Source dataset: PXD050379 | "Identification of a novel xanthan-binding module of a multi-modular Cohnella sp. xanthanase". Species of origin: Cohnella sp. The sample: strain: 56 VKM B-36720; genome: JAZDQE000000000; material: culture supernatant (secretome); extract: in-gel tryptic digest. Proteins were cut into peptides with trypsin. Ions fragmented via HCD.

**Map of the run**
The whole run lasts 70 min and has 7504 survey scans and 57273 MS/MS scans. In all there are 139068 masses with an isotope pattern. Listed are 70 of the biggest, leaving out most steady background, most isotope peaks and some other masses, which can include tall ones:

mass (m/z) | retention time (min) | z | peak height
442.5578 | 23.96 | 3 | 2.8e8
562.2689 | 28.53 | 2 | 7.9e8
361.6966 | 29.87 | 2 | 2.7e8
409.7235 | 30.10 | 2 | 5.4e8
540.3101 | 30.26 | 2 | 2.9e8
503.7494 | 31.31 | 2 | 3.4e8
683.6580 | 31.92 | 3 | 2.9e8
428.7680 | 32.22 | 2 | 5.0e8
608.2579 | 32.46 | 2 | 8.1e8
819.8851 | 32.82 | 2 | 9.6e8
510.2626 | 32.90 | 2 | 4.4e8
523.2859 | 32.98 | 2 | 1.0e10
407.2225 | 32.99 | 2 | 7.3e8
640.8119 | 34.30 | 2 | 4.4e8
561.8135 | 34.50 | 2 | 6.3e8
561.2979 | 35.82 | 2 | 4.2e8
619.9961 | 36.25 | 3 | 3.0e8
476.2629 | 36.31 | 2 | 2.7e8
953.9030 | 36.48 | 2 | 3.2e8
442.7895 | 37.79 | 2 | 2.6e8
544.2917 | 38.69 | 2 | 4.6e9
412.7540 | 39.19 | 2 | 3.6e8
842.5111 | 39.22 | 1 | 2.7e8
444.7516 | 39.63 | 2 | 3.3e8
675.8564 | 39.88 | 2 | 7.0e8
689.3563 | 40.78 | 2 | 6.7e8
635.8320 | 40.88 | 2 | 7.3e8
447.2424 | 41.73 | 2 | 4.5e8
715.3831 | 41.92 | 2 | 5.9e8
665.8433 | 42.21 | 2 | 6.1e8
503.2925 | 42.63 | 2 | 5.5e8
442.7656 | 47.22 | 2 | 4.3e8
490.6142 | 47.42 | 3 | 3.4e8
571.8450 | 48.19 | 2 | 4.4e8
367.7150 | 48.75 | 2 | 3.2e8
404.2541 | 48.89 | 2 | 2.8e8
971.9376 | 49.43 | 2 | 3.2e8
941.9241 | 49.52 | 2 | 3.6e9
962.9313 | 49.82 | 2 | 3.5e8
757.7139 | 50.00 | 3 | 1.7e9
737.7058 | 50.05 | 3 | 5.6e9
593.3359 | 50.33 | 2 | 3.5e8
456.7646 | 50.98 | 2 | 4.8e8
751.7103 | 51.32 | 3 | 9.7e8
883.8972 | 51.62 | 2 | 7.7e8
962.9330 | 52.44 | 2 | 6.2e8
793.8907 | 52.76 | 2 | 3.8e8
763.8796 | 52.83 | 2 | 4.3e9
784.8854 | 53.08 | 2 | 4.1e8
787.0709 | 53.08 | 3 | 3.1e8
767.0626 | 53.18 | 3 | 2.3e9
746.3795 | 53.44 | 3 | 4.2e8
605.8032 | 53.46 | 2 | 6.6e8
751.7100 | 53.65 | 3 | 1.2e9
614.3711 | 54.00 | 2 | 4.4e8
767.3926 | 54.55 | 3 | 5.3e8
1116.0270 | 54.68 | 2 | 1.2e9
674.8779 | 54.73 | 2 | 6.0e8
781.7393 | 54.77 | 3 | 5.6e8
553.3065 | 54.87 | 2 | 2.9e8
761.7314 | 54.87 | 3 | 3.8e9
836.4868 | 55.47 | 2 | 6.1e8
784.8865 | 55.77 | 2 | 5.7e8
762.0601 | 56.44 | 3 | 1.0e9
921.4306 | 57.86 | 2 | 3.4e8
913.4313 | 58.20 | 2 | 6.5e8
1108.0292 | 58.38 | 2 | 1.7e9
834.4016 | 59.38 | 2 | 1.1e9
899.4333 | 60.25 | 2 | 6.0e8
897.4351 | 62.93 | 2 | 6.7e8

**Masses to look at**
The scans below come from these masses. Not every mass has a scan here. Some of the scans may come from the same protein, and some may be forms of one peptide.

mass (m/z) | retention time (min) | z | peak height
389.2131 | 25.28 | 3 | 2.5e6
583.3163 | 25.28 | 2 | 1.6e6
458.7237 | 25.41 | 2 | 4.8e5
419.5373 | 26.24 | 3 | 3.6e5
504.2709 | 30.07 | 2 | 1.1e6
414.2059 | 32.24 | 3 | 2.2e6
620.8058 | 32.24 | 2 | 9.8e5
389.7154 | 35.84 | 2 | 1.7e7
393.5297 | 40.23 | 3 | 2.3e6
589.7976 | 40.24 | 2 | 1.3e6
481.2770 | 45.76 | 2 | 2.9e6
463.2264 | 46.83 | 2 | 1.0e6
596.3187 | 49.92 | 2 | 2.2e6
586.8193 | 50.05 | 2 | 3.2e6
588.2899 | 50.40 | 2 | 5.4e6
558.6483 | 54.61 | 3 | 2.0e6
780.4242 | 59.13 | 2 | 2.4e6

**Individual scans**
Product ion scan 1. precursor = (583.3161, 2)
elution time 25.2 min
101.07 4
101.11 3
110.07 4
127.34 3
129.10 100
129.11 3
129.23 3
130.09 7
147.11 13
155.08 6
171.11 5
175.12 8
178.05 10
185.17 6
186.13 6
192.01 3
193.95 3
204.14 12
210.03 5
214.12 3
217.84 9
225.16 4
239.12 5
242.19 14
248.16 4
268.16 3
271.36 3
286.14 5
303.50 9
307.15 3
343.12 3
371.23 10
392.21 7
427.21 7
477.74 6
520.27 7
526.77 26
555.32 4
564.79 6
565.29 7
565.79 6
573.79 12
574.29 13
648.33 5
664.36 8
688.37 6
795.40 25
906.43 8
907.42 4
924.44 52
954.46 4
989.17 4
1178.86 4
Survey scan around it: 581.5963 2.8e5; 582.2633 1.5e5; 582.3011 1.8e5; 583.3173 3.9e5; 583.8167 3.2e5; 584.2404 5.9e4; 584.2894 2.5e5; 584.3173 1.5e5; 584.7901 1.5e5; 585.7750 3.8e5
Ranking:
1) LKEFQQSTGK	99%
Interpreted peaks: {"y1-H2O": 129.10, "y8": 924.44, "y9++": 526.77, "y7": 795.40, "b2": 242.19, "y1": 147.11, "y2": 204.14, "b3": 371.23, "y8-H2O": 906.43, "y1-NH3": 130.09, "y5": 520.27, "y4": 392.21, "y2-H2O": 186.13, "y6": 648.33, "y8-NH3": 907.42, "immonium Q": 101.07, "b2-NH3": 225.16, "immonium K": 101.11}

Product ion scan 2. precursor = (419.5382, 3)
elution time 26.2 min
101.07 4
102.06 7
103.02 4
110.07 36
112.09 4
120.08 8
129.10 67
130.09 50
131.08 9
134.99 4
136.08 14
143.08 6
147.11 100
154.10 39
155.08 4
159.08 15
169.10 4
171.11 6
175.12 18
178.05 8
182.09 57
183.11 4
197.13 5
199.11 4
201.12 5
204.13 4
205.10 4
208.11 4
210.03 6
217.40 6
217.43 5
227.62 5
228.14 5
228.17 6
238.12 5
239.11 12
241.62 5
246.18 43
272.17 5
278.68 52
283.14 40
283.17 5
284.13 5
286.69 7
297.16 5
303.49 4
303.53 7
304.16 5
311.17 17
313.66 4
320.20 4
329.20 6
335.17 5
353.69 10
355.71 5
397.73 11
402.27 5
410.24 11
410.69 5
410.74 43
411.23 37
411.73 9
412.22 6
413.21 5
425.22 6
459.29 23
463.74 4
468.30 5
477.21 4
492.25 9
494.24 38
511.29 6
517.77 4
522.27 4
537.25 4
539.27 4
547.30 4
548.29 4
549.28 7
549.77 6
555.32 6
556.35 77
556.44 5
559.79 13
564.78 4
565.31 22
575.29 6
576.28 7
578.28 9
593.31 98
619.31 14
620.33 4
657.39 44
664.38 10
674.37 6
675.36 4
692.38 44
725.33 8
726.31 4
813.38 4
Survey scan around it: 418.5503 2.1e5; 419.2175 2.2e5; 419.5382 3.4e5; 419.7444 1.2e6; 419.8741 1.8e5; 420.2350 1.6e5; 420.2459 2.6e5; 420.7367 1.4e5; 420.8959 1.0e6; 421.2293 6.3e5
Ranking:
1) TGDGLGHPEM[Oxidation]VK	99%
Interpreted peaks: {"y1": 147.11, "y1-H2O": 129.10, "y1-NH3": 130.09, "y6-CH4SO": 692.38, "y2": 246.18, "immonium H": 110.07, "b2": 159.08, "y5": 619.31, "y11++": 578.28, "a2": 131.08, "y9++": 492.25, "immonium E": 102.06, "y10++": 549.77, "y5-CH4SO": 555.32, "y2-H2O": 228.17, "internal GLG": 228.14, "y8++": 463.74, "y10-CH4SO++": 517.77}

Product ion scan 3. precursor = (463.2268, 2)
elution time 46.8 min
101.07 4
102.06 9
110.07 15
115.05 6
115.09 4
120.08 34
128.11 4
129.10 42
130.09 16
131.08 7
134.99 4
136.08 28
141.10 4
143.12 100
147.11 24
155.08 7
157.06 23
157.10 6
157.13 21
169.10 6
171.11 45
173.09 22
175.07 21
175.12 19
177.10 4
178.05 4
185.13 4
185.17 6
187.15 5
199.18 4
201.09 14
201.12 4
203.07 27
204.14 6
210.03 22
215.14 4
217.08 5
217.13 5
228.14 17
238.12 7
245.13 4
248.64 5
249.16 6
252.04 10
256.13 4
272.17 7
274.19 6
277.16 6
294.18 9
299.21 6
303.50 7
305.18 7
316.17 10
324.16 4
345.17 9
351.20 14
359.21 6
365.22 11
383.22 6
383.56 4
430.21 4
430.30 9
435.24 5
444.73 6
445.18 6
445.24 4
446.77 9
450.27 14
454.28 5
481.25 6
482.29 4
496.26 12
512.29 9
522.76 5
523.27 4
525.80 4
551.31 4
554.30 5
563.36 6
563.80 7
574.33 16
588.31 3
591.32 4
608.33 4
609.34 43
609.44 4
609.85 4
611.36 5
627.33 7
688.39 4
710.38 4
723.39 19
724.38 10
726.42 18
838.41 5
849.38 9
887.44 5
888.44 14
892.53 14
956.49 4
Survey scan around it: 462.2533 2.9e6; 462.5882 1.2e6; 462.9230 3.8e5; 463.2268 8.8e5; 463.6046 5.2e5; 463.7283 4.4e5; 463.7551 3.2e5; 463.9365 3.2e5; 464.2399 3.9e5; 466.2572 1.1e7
Ranking:
1) SDNPFAFK	99%
Interpreted peaks: {"y5": 609.34, "y1-H2O": 129.10, "immonium F": 120.08, "b2": 203.07, "y1": 147.11, "a2": 175.07, "y6": 723.39, "y1-NH3": 130.09, "y3": 365.22, "internal PFA": 316.17, "y4": 512.29, "y2": 294.18, "y5++": 305.18, "y2-NH3": 277.16, "y7": 838.41, "internal NPFA": 430.21}
Further peaks fit a co-eluting peptide: GIGLGVYDIHSPR, 3+, precursor 461.92. Ions: b2 171.11, y1 175.12, b3 228.14, y2 272.17, y3 359.21, y4 496.26, y7 887.44

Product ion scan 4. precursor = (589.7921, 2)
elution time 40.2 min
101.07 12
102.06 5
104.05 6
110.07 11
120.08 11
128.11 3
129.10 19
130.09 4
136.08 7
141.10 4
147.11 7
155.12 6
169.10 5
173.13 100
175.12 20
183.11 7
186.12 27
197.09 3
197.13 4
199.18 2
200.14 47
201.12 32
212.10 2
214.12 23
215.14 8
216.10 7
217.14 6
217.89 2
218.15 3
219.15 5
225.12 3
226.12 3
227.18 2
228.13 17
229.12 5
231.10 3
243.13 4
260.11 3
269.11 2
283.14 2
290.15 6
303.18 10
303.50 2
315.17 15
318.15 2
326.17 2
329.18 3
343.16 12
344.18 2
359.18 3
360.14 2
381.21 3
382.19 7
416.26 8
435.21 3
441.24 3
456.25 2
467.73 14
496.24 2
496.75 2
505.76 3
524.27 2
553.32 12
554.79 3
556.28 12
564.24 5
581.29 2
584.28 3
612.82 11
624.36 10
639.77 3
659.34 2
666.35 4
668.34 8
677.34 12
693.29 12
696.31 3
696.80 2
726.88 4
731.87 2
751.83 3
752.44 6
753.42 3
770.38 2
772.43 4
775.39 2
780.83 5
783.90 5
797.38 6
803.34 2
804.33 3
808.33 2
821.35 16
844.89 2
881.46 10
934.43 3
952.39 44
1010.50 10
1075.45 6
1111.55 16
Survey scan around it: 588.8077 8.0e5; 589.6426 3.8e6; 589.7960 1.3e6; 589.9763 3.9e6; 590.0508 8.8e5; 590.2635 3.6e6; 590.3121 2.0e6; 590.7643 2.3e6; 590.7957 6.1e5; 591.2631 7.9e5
Ranking:
1) MLHMAVDYAK	99%
Interpreted peaks: {"y2-H2O": 200.14, "y2-NH3": 201.12, "y1-H2O": 129.10, "y8++": 467.73, "a5": 556.28, "immonium H": 110.07, "b3": 382.19, "y1": 147.11, "immonium Y": 136.08, "a2": 217.14, "y7": 797.38, "immonium M": 104.05, "y6": 666.35, "y1-NH3": 130.09, "b5": 584.28, "y8": 934.43, "y3": 381.21, "y2": 218.15, "y4": 496.24, "y9++": 524.27}

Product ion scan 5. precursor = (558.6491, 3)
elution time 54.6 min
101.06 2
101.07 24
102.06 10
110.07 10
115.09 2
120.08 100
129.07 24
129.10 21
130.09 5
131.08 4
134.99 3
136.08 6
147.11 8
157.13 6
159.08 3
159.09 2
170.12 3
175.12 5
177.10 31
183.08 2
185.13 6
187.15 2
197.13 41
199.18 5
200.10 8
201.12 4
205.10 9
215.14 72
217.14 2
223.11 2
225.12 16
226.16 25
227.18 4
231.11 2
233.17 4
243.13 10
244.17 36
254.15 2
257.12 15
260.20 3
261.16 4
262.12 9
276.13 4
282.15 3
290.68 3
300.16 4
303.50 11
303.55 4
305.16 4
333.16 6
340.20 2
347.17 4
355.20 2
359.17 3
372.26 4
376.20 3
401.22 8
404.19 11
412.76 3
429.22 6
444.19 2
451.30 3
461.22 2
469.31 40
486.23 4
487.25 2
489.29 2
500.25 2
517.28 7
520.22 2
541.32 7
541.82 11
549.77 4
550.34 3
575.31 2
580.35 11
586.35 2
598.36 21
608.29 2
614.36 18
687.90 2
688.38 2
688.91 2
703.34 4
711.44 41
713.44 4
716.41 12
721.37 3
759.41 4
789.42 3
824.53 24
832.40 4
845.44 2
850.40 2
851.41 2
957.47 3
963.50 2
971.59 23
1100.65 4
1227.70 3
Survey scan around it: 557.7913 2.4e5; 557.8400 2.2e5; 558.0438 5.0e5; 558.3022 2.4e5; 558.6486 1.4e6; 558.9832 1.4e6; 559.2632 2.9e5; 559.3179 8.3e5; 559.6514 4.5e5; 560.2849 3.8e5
Ranking:
1) EIGFGAQFLIEPKPK	99%
Interpreted peaks: {"immonium F": 120.08, "a2": 215.14, "y6": 711.44, "y4": 469.31, "y2": 244.17, "internal GF-CO": 177.10, "y2-H2O": 226.16, "y7": 824.53, "internal GA": 129.07, "immonium Q": 101.07, "y8": 971.59, "y5": 598.36, "y1-H2O": 129.10, "y11++": 614.36, "b2-H2O": 225.12, "internal GAQ": 257.12, "y13++": 716.41, "y5-H2O": 580.35, "y9-NH3++": 541.82, "internal FGAQ": 404.19, "b2": 243.13, "a1": 102.06, "internal GF": 205.10, "internal GFG": 262.12, "y1": 147.11, "internal AQ": 200.10, "y9-H2O++": 541.32, "b4-H2O": 429.22, "internal GFGA": 333.16, "y1-NH3": 130.09, "internal LI-CO": 199.18, "b8-H2O": 832.40, "b5-H2O": 486.23, "b7": 703.34, "y3": 372.26, "internal FL-CO": 233.17, "internal AQF": 347.17, "internal QF": 276.13, "internal LI": 227.18, "internal FL": 261.16, "b3": 300.16, "y5-H2O++": 290.68, "b3-H2O": 282.15, "y11": 1227.70, "y7++": 412.76, "y9++": 550.34, "y4-H2O": 451.30, "y12++": 687.90, "b9": 963.50, "b8 13C": 851.41, "b8": 850.40, "internal EPK": 355.20}

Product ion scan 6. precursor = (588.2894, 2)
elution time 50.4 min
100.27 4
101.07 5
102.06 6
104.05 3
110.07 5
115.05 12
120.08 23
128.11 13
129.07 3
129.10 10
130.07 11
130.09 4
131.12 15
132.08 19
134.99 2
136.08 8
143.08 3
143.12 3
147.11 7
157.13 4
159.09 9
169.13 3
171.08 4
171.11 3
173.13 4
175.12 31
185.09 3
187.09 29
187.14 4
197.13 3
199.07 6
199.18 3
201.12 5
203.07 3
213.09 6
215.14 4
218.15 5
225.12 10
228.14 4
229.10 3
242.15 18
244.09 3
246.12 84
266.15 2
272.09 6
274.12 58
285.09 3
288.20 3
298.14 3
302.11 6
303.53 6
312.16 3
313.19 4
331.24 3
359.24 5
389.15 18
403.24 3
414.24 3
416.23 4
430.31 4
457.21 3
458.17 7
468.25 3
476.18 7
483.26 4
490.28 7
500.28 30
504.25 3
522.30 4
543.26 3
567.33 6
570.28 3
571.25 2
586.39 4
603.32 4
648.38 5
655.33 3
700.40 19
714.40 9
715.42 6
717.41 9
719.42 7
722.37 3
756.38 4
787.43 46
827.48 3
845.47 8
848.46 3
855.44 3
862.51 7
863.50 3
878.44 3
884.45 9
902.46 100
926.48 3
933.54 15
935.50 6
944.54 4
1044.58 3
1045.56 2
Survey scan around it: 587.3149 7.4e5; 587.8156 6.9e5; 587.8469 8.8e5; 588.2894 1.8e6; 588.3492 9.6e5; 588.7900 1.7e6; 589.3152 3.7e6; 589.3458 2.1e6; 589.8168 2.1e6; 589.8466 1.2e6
Ranking:
1) SWDSLSPLDR	99%
Interpreted peaks: {"y8": 902.46, "a2": 246.12, "b2": 274.12, "y7": 787.43, "y1": 175.12, "y4": 500.28, "y6": 700.40, "b3": 389.15, "y8-H2O": 884.45, "immonium W": 159.09, "b4": 476.18, "b4-H2O": 458.17, "internal WD": 302.11, "internal SL": 201.12, "y4-NH3": 483.26, "internal SL-CO": 173.13, "internal DS": 203.07, "internal SP": 185.09, "b5-H2O": 571.25}

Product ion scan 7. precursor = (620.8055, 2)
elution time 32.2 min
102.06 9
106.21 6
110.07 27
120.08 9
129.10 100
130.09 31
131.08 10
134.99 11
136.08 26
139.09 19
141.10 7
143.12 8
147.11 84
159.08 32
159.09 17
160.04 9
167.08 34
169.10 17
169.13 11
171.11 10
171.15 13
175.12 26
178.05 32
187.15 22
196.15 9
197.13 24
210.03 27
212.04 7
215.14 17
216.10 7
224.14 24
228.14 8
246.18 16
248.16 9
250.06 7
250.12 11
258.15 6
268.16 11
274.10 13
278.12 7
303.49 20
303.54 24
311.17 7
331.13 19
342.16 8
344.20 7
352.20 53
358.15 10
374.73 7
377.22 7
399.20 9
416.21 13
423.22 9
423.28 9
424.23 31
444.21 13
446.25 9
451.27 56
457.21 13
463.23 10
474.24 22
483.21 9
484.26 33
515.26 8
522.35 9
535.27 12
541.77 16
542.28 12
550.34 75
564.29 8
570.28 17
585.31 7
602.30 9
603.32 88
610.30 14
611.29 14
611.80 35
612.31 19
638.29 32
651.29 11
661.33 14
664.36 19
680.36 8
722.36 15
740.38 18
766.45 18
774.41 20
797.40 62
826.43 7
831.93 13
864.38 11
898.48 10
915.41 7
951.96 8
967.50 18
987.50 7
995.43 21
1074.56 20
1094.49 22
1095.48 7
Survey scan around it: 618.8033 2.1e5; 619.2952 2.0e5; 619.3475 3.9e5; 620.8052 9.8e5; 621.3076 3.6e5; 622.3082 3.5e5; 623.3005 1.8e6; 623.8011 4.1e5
Compared with scan 2, this peptide measures about 16.00 Da lighter. The peaks in common include scan 2's b2, y1 and y2. Shifted by that mass, divided by the ion's charge: scan 2's y5 to 603.32, y9++ to 484.26, y10++ to 541.77, y11++ to 570.28.
Ranking:
1) TGDGLGHPEMVK	99%
Interpreted peaks: {"y1-H2O": 129.10, "y5": 603.32, "y1": 147.11, "y7": 797.40, "prec-H2O++": 611.80, "y9++": 484.26, "b7": 638.29, "b2": 159.08, "y1-NH3": 130.09, "immonium H": 110.07, "b11": 1094.49, "b10": 995.43, "b4": 331.13, "y6": 740.38, "y9": 967.50, "y11++": 570.28, "y2": 246.18, "y10++": 541.77, "y6-H2O": 722.36, "a7": 610.30, "b5": 444.21, "b3": 274.10, "internal PEMV": 457.21, "b9": 864.38, "a2": 131.08, "immonium E": 102.06, "y7++": 399.20, "b6-H2O": 483.21, "internal GLG": 228.14, "y3": 377.22, "y5-H2O": 585.31}

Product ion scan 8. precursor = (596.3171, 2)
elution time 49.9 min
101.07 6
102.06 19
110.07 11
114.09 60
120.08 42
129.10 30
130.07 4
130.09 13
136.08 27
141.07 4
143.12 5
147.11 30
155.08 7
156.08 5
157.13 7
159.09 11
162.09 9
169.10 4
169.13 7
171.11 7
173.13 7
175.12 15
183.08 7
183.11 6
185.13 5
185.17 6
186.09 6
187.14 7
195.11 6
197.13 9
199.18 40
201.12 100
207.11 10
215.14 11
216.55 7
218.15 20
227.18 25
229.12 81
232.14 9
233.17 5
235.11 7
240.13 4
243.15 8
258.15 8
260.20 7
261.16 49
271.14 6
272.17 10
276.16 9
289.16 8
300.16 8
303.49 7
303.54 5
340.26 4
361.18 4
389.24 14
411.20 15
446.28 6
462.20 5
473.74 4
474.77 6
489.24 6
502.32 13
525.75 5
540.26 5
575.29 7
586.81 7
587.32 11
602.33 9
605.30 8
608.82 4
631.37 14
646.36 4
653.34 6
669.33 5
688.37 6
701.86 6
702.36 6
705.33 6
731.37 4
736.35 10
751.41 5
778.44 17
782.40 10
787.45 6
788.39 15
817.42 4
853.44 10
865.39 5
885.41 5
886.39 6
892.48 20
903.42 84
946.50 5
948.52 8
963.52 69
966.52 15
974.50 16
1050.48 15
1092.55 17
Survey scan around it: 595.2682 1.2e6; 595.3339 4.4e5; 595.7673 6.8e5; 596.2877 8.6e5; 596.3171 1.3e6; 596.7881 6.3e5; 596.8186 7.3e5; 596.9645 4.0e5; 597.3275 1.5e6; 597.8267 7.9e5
Ranking:
1) VEANFELLEK	99%
Interpreted peaks: {"a2": 201.12, "b2": 229.12, "y8": 963.52, "immonium F": 120.08, "y1-H2O": 129.10, "y1": 147.11, "y7": 892.48, "immonium E": 102.06, "y9": 1092.55, "y6": 778.44, "y3": 389.24, "y5": 631.37, "y1-NH3": 130.09, "y4": 502.32, "prec-H2O++": 587.32, "y2": 276.16, "y2-H2O": 258.15, "b3": 300.16, "internal EANF": 462.20}

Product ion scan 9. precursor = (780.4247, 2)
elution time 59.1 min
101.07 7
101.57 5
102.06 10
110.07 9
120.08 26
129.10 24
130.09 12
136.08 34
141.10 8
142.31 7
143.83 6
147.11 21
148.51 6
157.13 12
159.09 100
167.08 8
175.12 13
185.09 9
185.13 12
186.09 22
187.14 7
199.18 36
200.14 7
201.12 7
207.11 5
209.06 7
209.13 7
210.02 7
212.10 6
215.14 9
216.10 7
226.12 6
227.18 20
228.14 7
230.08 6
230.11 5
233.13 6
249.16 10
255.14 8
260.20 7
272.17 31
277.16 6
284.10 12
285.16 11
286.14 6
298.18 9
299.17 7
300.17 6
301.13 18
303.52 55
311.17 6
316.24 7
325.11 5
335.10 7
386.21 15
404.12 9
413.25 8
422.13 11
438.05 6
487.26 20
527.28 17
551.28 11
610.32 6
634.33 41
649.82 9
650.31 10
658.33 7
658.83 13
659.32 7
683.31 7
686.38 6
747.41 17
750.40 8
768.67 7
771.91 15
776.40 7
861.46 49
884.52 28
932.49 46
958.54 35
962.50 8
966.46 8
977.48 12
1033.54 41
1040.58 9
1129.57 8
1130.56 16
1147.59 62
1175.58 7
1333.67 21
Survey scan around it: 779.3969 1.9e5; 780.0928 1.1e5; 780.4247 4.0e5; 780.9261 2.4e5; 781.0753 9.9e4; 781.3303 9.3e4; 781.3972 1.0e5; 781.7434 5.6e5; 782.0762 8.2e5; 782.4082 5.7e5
Ranking:
1) LLWNTANLFTNPR	99%
Interpreted peaks: {"immonium W": 159.09, "y10": 1147.59, "y7": 861.46, "y8": 932.49, "y9": 1033.54, "y5": 634.33, "a2": 199.18, "y2": 272.17, "immonium F": 120.08, "internal AN": 186.09, "y11": 1333.67, "y4": 487.26, "b2": 227.18, "internal WN": 301.13, "y6": 747.41, "y10-NH3": 1130.56, "prec-NH3++": 771.91, "y3": 386.21, "y1": 175.12, "y11-NH3++": 658.83, "b3": 413.25, "y10-H2O": 1129.57, "y2-NH3": 255.14, "internal NL-CO": 200.14, "internal NL": 228.14, "internal NT": 216.10, "y11-H2O++": 658.33, "internal ANL": 299.17, "internal LW": 300.17, "internal NP": 212.10}

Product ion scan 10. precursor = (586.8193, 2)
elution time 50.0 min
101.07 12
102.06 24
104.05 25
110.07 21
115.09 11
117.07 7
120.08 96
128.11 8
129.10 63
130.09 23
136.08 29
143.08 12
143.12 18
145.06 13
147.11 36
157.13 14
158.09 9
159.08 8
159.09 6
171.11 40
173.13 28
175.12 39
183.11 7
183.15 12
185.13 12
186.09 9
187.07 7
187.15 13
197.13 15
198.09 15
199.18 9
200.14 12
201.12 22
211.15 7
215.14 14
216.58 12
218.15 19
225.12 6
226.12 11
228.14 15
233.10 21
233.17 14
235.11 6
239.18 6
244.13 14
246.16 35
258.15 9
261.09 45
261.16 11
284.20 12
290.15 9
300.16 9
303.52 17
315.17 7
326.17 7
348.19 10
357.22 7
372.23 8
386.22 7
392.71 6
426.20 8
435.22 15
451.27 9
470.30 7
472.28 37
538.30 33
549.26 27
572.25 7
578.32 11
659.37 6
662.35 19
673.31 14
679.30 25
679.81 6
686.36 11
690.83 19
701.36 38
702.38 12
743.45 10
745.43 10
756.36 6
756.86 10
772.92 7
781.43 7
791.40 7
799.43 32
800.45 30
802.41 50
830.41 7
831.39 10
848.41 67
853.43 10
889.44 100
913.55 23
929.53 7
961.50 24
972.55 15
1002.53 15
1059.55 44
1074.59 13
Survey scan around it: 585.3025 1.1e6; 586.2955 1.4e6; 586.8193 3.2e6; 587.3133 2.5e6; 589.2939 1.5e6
Ranking:
1) LGLSTYSLYR	99%
Interpreted peaks: {"y7": 889.44, "y6": 802.41, "y9": 1059.55, "b2": 171.11, "y1": 175.12, "y5": 701.36, "b5": 472.28, "y4": 538.30, "immonium Y": 136.08, "a2": 143.12, "y8": 1002.53, "b3": 284.20, "y3": 451.27, "internal GLS": 258.15, "y1-NH3": 158.09, "y6-H2O++": 392.71}

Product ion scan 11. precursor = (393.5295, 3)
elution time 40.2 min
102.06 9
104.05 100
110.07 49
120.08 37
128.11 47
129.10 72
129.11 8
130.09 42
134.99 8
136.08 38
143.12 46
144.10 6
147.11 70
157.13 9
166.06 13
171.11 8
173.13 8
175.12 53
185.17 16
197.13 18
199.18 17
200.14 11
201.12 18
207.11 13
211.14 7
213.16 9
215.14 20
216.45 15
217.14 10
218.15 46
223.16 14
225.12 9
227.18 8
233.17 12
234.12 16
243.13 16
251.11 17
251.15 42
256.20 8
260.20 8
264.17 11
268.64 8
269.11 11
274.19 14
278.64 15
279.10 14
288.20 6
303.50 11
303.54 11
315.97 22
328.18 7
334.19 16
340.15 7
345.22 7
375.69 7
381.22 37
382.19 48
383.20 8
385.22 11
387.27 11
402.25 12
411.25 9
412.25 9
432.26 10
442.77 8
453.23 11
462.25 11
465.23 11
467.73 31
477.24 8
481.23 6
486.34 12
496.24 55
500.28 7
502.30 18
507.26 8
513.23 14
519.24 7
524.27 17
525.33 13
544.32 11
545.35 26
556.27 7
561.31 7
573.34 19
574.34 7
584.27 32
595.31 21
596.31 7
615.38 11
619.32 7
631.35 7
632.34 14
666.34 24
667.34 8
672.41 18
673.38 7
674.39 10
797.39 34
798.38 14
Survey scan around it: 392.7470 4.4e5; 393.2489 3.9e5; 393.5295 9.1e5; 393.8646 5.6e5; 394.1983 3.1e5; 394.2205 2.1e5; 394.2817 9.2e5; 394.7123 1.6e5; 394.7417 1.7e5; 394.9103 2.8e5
The same neutral mass as scan 4, at another charge and at about the same time. Recurring here: that scan's y1, y2, y3, y4, y6, y7, y8++ and y9++.
Ranking:
1) MLHMAVDYAK	99%
Interpreted peaks: {"immonium M": 104.05, "y1-H2O": 129.10, "y1": 147.11, "y4": 496.24, "immonium H": 110.07, "b3": 382.19, "y2": 218.15, "y1-NH3": 130.09, "immonium Y": 136.08, "y3": 381.22, "y7": 797.39, "b5": 584.27, "y8++": 467.73, "y6": 666.34, "y5": 595.31, "y2-NH3": 201.12, "y9++": 524.27, "b4": 513.23, "y2-H2O": 200.14, "internal LHMA": 453.23, "a2": 217.14, "internal HMA": 340.15, "a5": 556.27}

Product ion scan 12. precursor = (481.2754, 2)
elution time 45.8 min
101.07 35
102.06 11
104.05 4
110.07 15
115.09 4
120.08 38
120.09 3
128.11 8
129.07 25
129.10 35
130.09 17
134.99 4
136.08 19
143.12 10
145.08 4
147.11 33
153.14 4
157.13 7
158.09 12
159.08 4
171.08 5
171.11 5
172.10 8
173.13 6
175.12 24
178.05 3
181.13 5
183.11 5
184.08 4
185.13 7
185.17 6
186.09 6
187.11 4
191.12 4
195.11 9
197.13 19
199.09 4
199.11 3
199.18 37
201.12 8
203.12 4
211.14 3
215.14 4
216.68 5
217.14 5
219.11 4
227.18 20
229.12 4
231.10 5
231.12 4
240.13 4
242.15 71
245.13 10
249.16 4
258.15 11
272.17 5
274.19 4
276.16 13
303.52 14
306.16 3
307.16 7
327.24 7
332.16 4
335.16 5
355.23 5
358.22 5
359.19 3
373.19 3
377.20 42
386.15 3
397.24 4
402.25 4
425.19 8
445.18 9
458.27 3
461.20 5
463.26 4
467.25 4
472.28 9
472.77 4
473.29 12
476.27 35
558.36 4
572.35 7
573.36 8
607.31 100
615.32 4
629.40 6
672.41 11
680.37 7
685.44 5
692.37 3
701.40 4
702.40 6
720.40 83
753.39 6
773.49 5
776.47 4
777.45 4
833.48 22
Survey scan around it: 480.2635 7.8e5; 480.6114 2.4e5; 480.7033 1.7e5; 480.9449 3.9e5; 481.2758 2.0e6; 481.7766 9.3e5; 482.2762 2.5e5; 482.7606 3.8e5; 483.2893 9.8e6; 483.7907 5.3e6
Ranking:
1) GALLMVTEK	99%
Interpreted peaks: {"y5": 607.31, "y6": 720.40, "b3": 242.15, "y3": 377.20, "internal LL-CO": 199.18, "a2": 101.07, "y1-H2O": 129.10, "y4": 476.27, "y1": 147.11, "b2": 129.07, "y7": 833.48, "internal LL": 227.18, "y1-NH3": 130.09, "y2": 276.16, "y2-H2O": 258.15, "immonium E": 102.06, "internal LM": 245.13, "internal VT": 201.12, "a4": 327.24, "internal AL-CO": 157.13, "internal AL": 185.13, "internal VT-CO": 173.13, "b4": 355.23, "internal MVTE": 461.20, "internal LLM": 358.22, "internal VT-H2O": 183.11, "internal LM-CO": 217.14, "internal TE": 231.10, "immonium M": 104.05, "internal MVT": 332.16, "y4-H2O": 458.27, "y3-H2O": 359.19}

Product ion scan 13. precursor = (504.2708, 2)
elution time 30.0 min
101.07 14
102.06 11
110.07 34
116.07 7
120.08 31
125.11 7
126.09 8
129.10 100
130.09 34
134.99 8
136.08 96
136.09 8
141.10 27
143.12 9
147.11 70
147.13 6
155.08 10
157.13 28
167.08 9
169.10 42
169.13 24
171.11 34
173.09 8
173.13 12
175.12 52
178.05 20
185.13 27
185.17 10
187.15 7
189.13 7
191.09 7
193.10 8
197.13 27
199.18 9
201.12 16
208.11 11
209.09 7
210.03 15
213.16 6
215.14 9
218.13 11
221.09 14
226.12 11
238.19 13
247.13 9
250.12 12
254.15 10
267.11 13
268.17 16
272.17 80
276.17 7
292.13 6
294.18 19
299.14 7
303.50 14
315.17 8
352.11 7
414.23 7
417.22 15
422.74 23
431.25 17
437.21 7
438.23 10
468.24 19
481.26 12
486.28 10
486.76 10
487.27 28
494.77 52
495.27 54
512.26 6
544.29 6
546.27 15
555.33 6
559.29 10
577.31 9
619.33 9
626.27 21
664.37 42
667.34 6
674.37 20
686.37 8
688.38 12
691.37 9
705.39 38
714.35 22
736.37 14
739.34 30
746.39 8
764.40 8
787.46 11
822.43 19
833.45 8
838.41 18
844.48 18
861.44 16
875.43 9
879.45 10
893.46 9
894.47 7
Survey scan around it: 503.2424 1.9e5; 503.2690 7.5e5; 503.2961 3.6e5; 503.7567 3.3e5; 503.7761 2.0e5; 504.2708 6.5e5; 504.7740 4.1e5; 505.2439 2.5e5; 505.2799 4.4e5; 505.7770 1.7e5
Ranking:
1) YGLKDHFK	99%
Interpreted peaks: {"y1-H2O": 129.10, "immonium Y": 136.08, "y1": 147.11, "prec-H2O++": 495.27, "y1-NH3": 130.09, "immonium H": 110.07, "immonium F": 120.08, "y7++": 422.74, "b6": 714.35, "y5": 674.37, "y2": 294.18, "y7": 844.48, "y3": 431.25, "b7": 861.44, "y4": 546.27, "b2": 221.09, "y6": 787.46, "b5-H2O": 559.29, "b5": 577.31, "a2": 193.10, "y7-NH3++": 414.23}

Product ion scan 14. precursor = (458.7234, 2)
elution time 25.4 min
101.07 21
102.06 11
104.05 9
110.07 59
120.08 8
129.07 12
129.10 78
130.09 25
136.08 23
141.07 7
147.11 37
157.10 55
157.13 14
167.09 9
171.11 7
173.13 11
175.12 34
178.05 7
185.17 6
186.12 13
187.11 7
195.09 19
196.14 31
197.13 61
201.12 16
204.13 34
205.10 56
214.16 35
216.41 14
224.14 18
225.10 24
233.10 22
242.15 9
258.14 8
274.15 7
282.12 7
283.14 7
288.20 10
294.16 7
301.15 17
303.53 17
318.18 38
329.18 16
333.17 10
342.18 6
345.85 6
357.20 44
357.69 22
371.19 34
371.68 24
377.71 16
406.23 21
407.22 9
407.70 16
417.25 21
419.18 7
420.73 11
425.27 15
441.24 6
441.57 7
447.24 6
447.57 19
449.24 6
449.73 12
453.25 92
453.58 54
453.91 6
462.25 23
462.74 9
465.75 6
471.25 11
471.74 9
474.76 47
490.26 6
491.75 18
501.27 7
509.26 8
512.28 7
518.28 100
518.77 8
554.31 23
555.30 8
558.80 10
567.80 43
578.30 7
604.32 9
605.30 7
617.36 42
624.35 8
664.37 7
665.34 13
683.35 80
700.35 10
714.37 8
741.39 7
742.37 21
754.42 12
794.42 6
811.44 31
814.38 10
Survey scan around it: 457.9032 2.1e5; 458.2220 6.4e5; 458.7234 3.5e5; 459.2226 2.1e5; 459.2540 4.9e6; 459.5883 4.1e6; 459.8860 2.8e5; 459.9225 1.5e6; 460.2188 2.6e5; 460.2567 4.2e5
Ranking:
1) TMEEHLR picked at isotope +1	90%
Interpreted peaks: {"y5": 683.35, "immonium H": 110.07, "a2": 205.10, "y1": 175.12, "y4": 554.31, "b2": 233.10, "y6++": 407.70, "y3": 425.27, "y5-H2O": 665.34, "immonium E": 102.06, "y2": 288.20, "y6": 814.38, "y5-H2O++": 333.17, "immonium M": 104.05, "y5++": 342.18}

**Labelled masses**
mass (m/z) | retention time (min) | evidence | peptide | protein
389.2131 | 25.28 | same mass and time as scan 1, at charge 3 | LKEFQQSTGK | xylA
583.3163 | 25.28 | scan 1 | LKEFQQSTGK | xylA
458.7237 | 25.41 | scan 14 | TMEEHLR picked at isotope +1 | xylA
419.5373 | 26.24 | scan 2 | TGDGLGHPEM[Oxidation]VK | Putative NAD(P)H nitroreductase (A0ABT6TTH9)
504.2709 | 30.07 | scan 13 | YGLKDHFK | xylA
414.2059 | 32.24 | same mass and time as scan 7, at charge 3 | TGDGLGHPEMVK | Putative NAD(P)H nitroreductase (A0ABT6TTH9)
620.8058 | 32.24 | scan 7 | TGDGLGHPEMVK | Putative NAD(P)H nitroreductase (A0ABT6TTH9)
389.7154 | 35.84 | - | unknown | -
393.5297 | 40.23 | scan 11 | MLHMAVDYAK | xylA
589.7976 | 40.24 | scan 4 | MLHMAVDYAK | xylA
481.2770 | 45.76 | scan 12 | GALLMVTEK | gguB
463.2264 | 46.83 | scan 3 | SDNPFAFK | xylA
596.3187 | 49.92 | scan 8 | VEANFELLEK | xylA
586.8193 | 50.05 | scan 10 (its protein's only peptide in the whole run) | LGLSTYSLYR | Sugar phosphate isomerase/epimerase family protein (A0ABT6TCF2) (rests on one peptide)
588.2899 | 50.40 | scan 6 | SWDSLSPLDR | xylA
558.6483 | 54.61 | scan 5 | EIGFGAQFLIEPKPK | xylA
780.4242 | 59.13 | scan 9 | LLWNTANLFTNPR | xylA

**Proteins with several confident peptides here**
- Scans 1, 3, 4, 5, 6, 8, 9, 11, 13 and 14: 9 peptides of Xylose isomerase (xylA, A0ABT6TN86, Cohnella hashimotonis). These scans cover residues 17-24, 36-42, 67-76, 81-90, 124-133, 135-147, 210-234 and 255-262 of its 439 residues.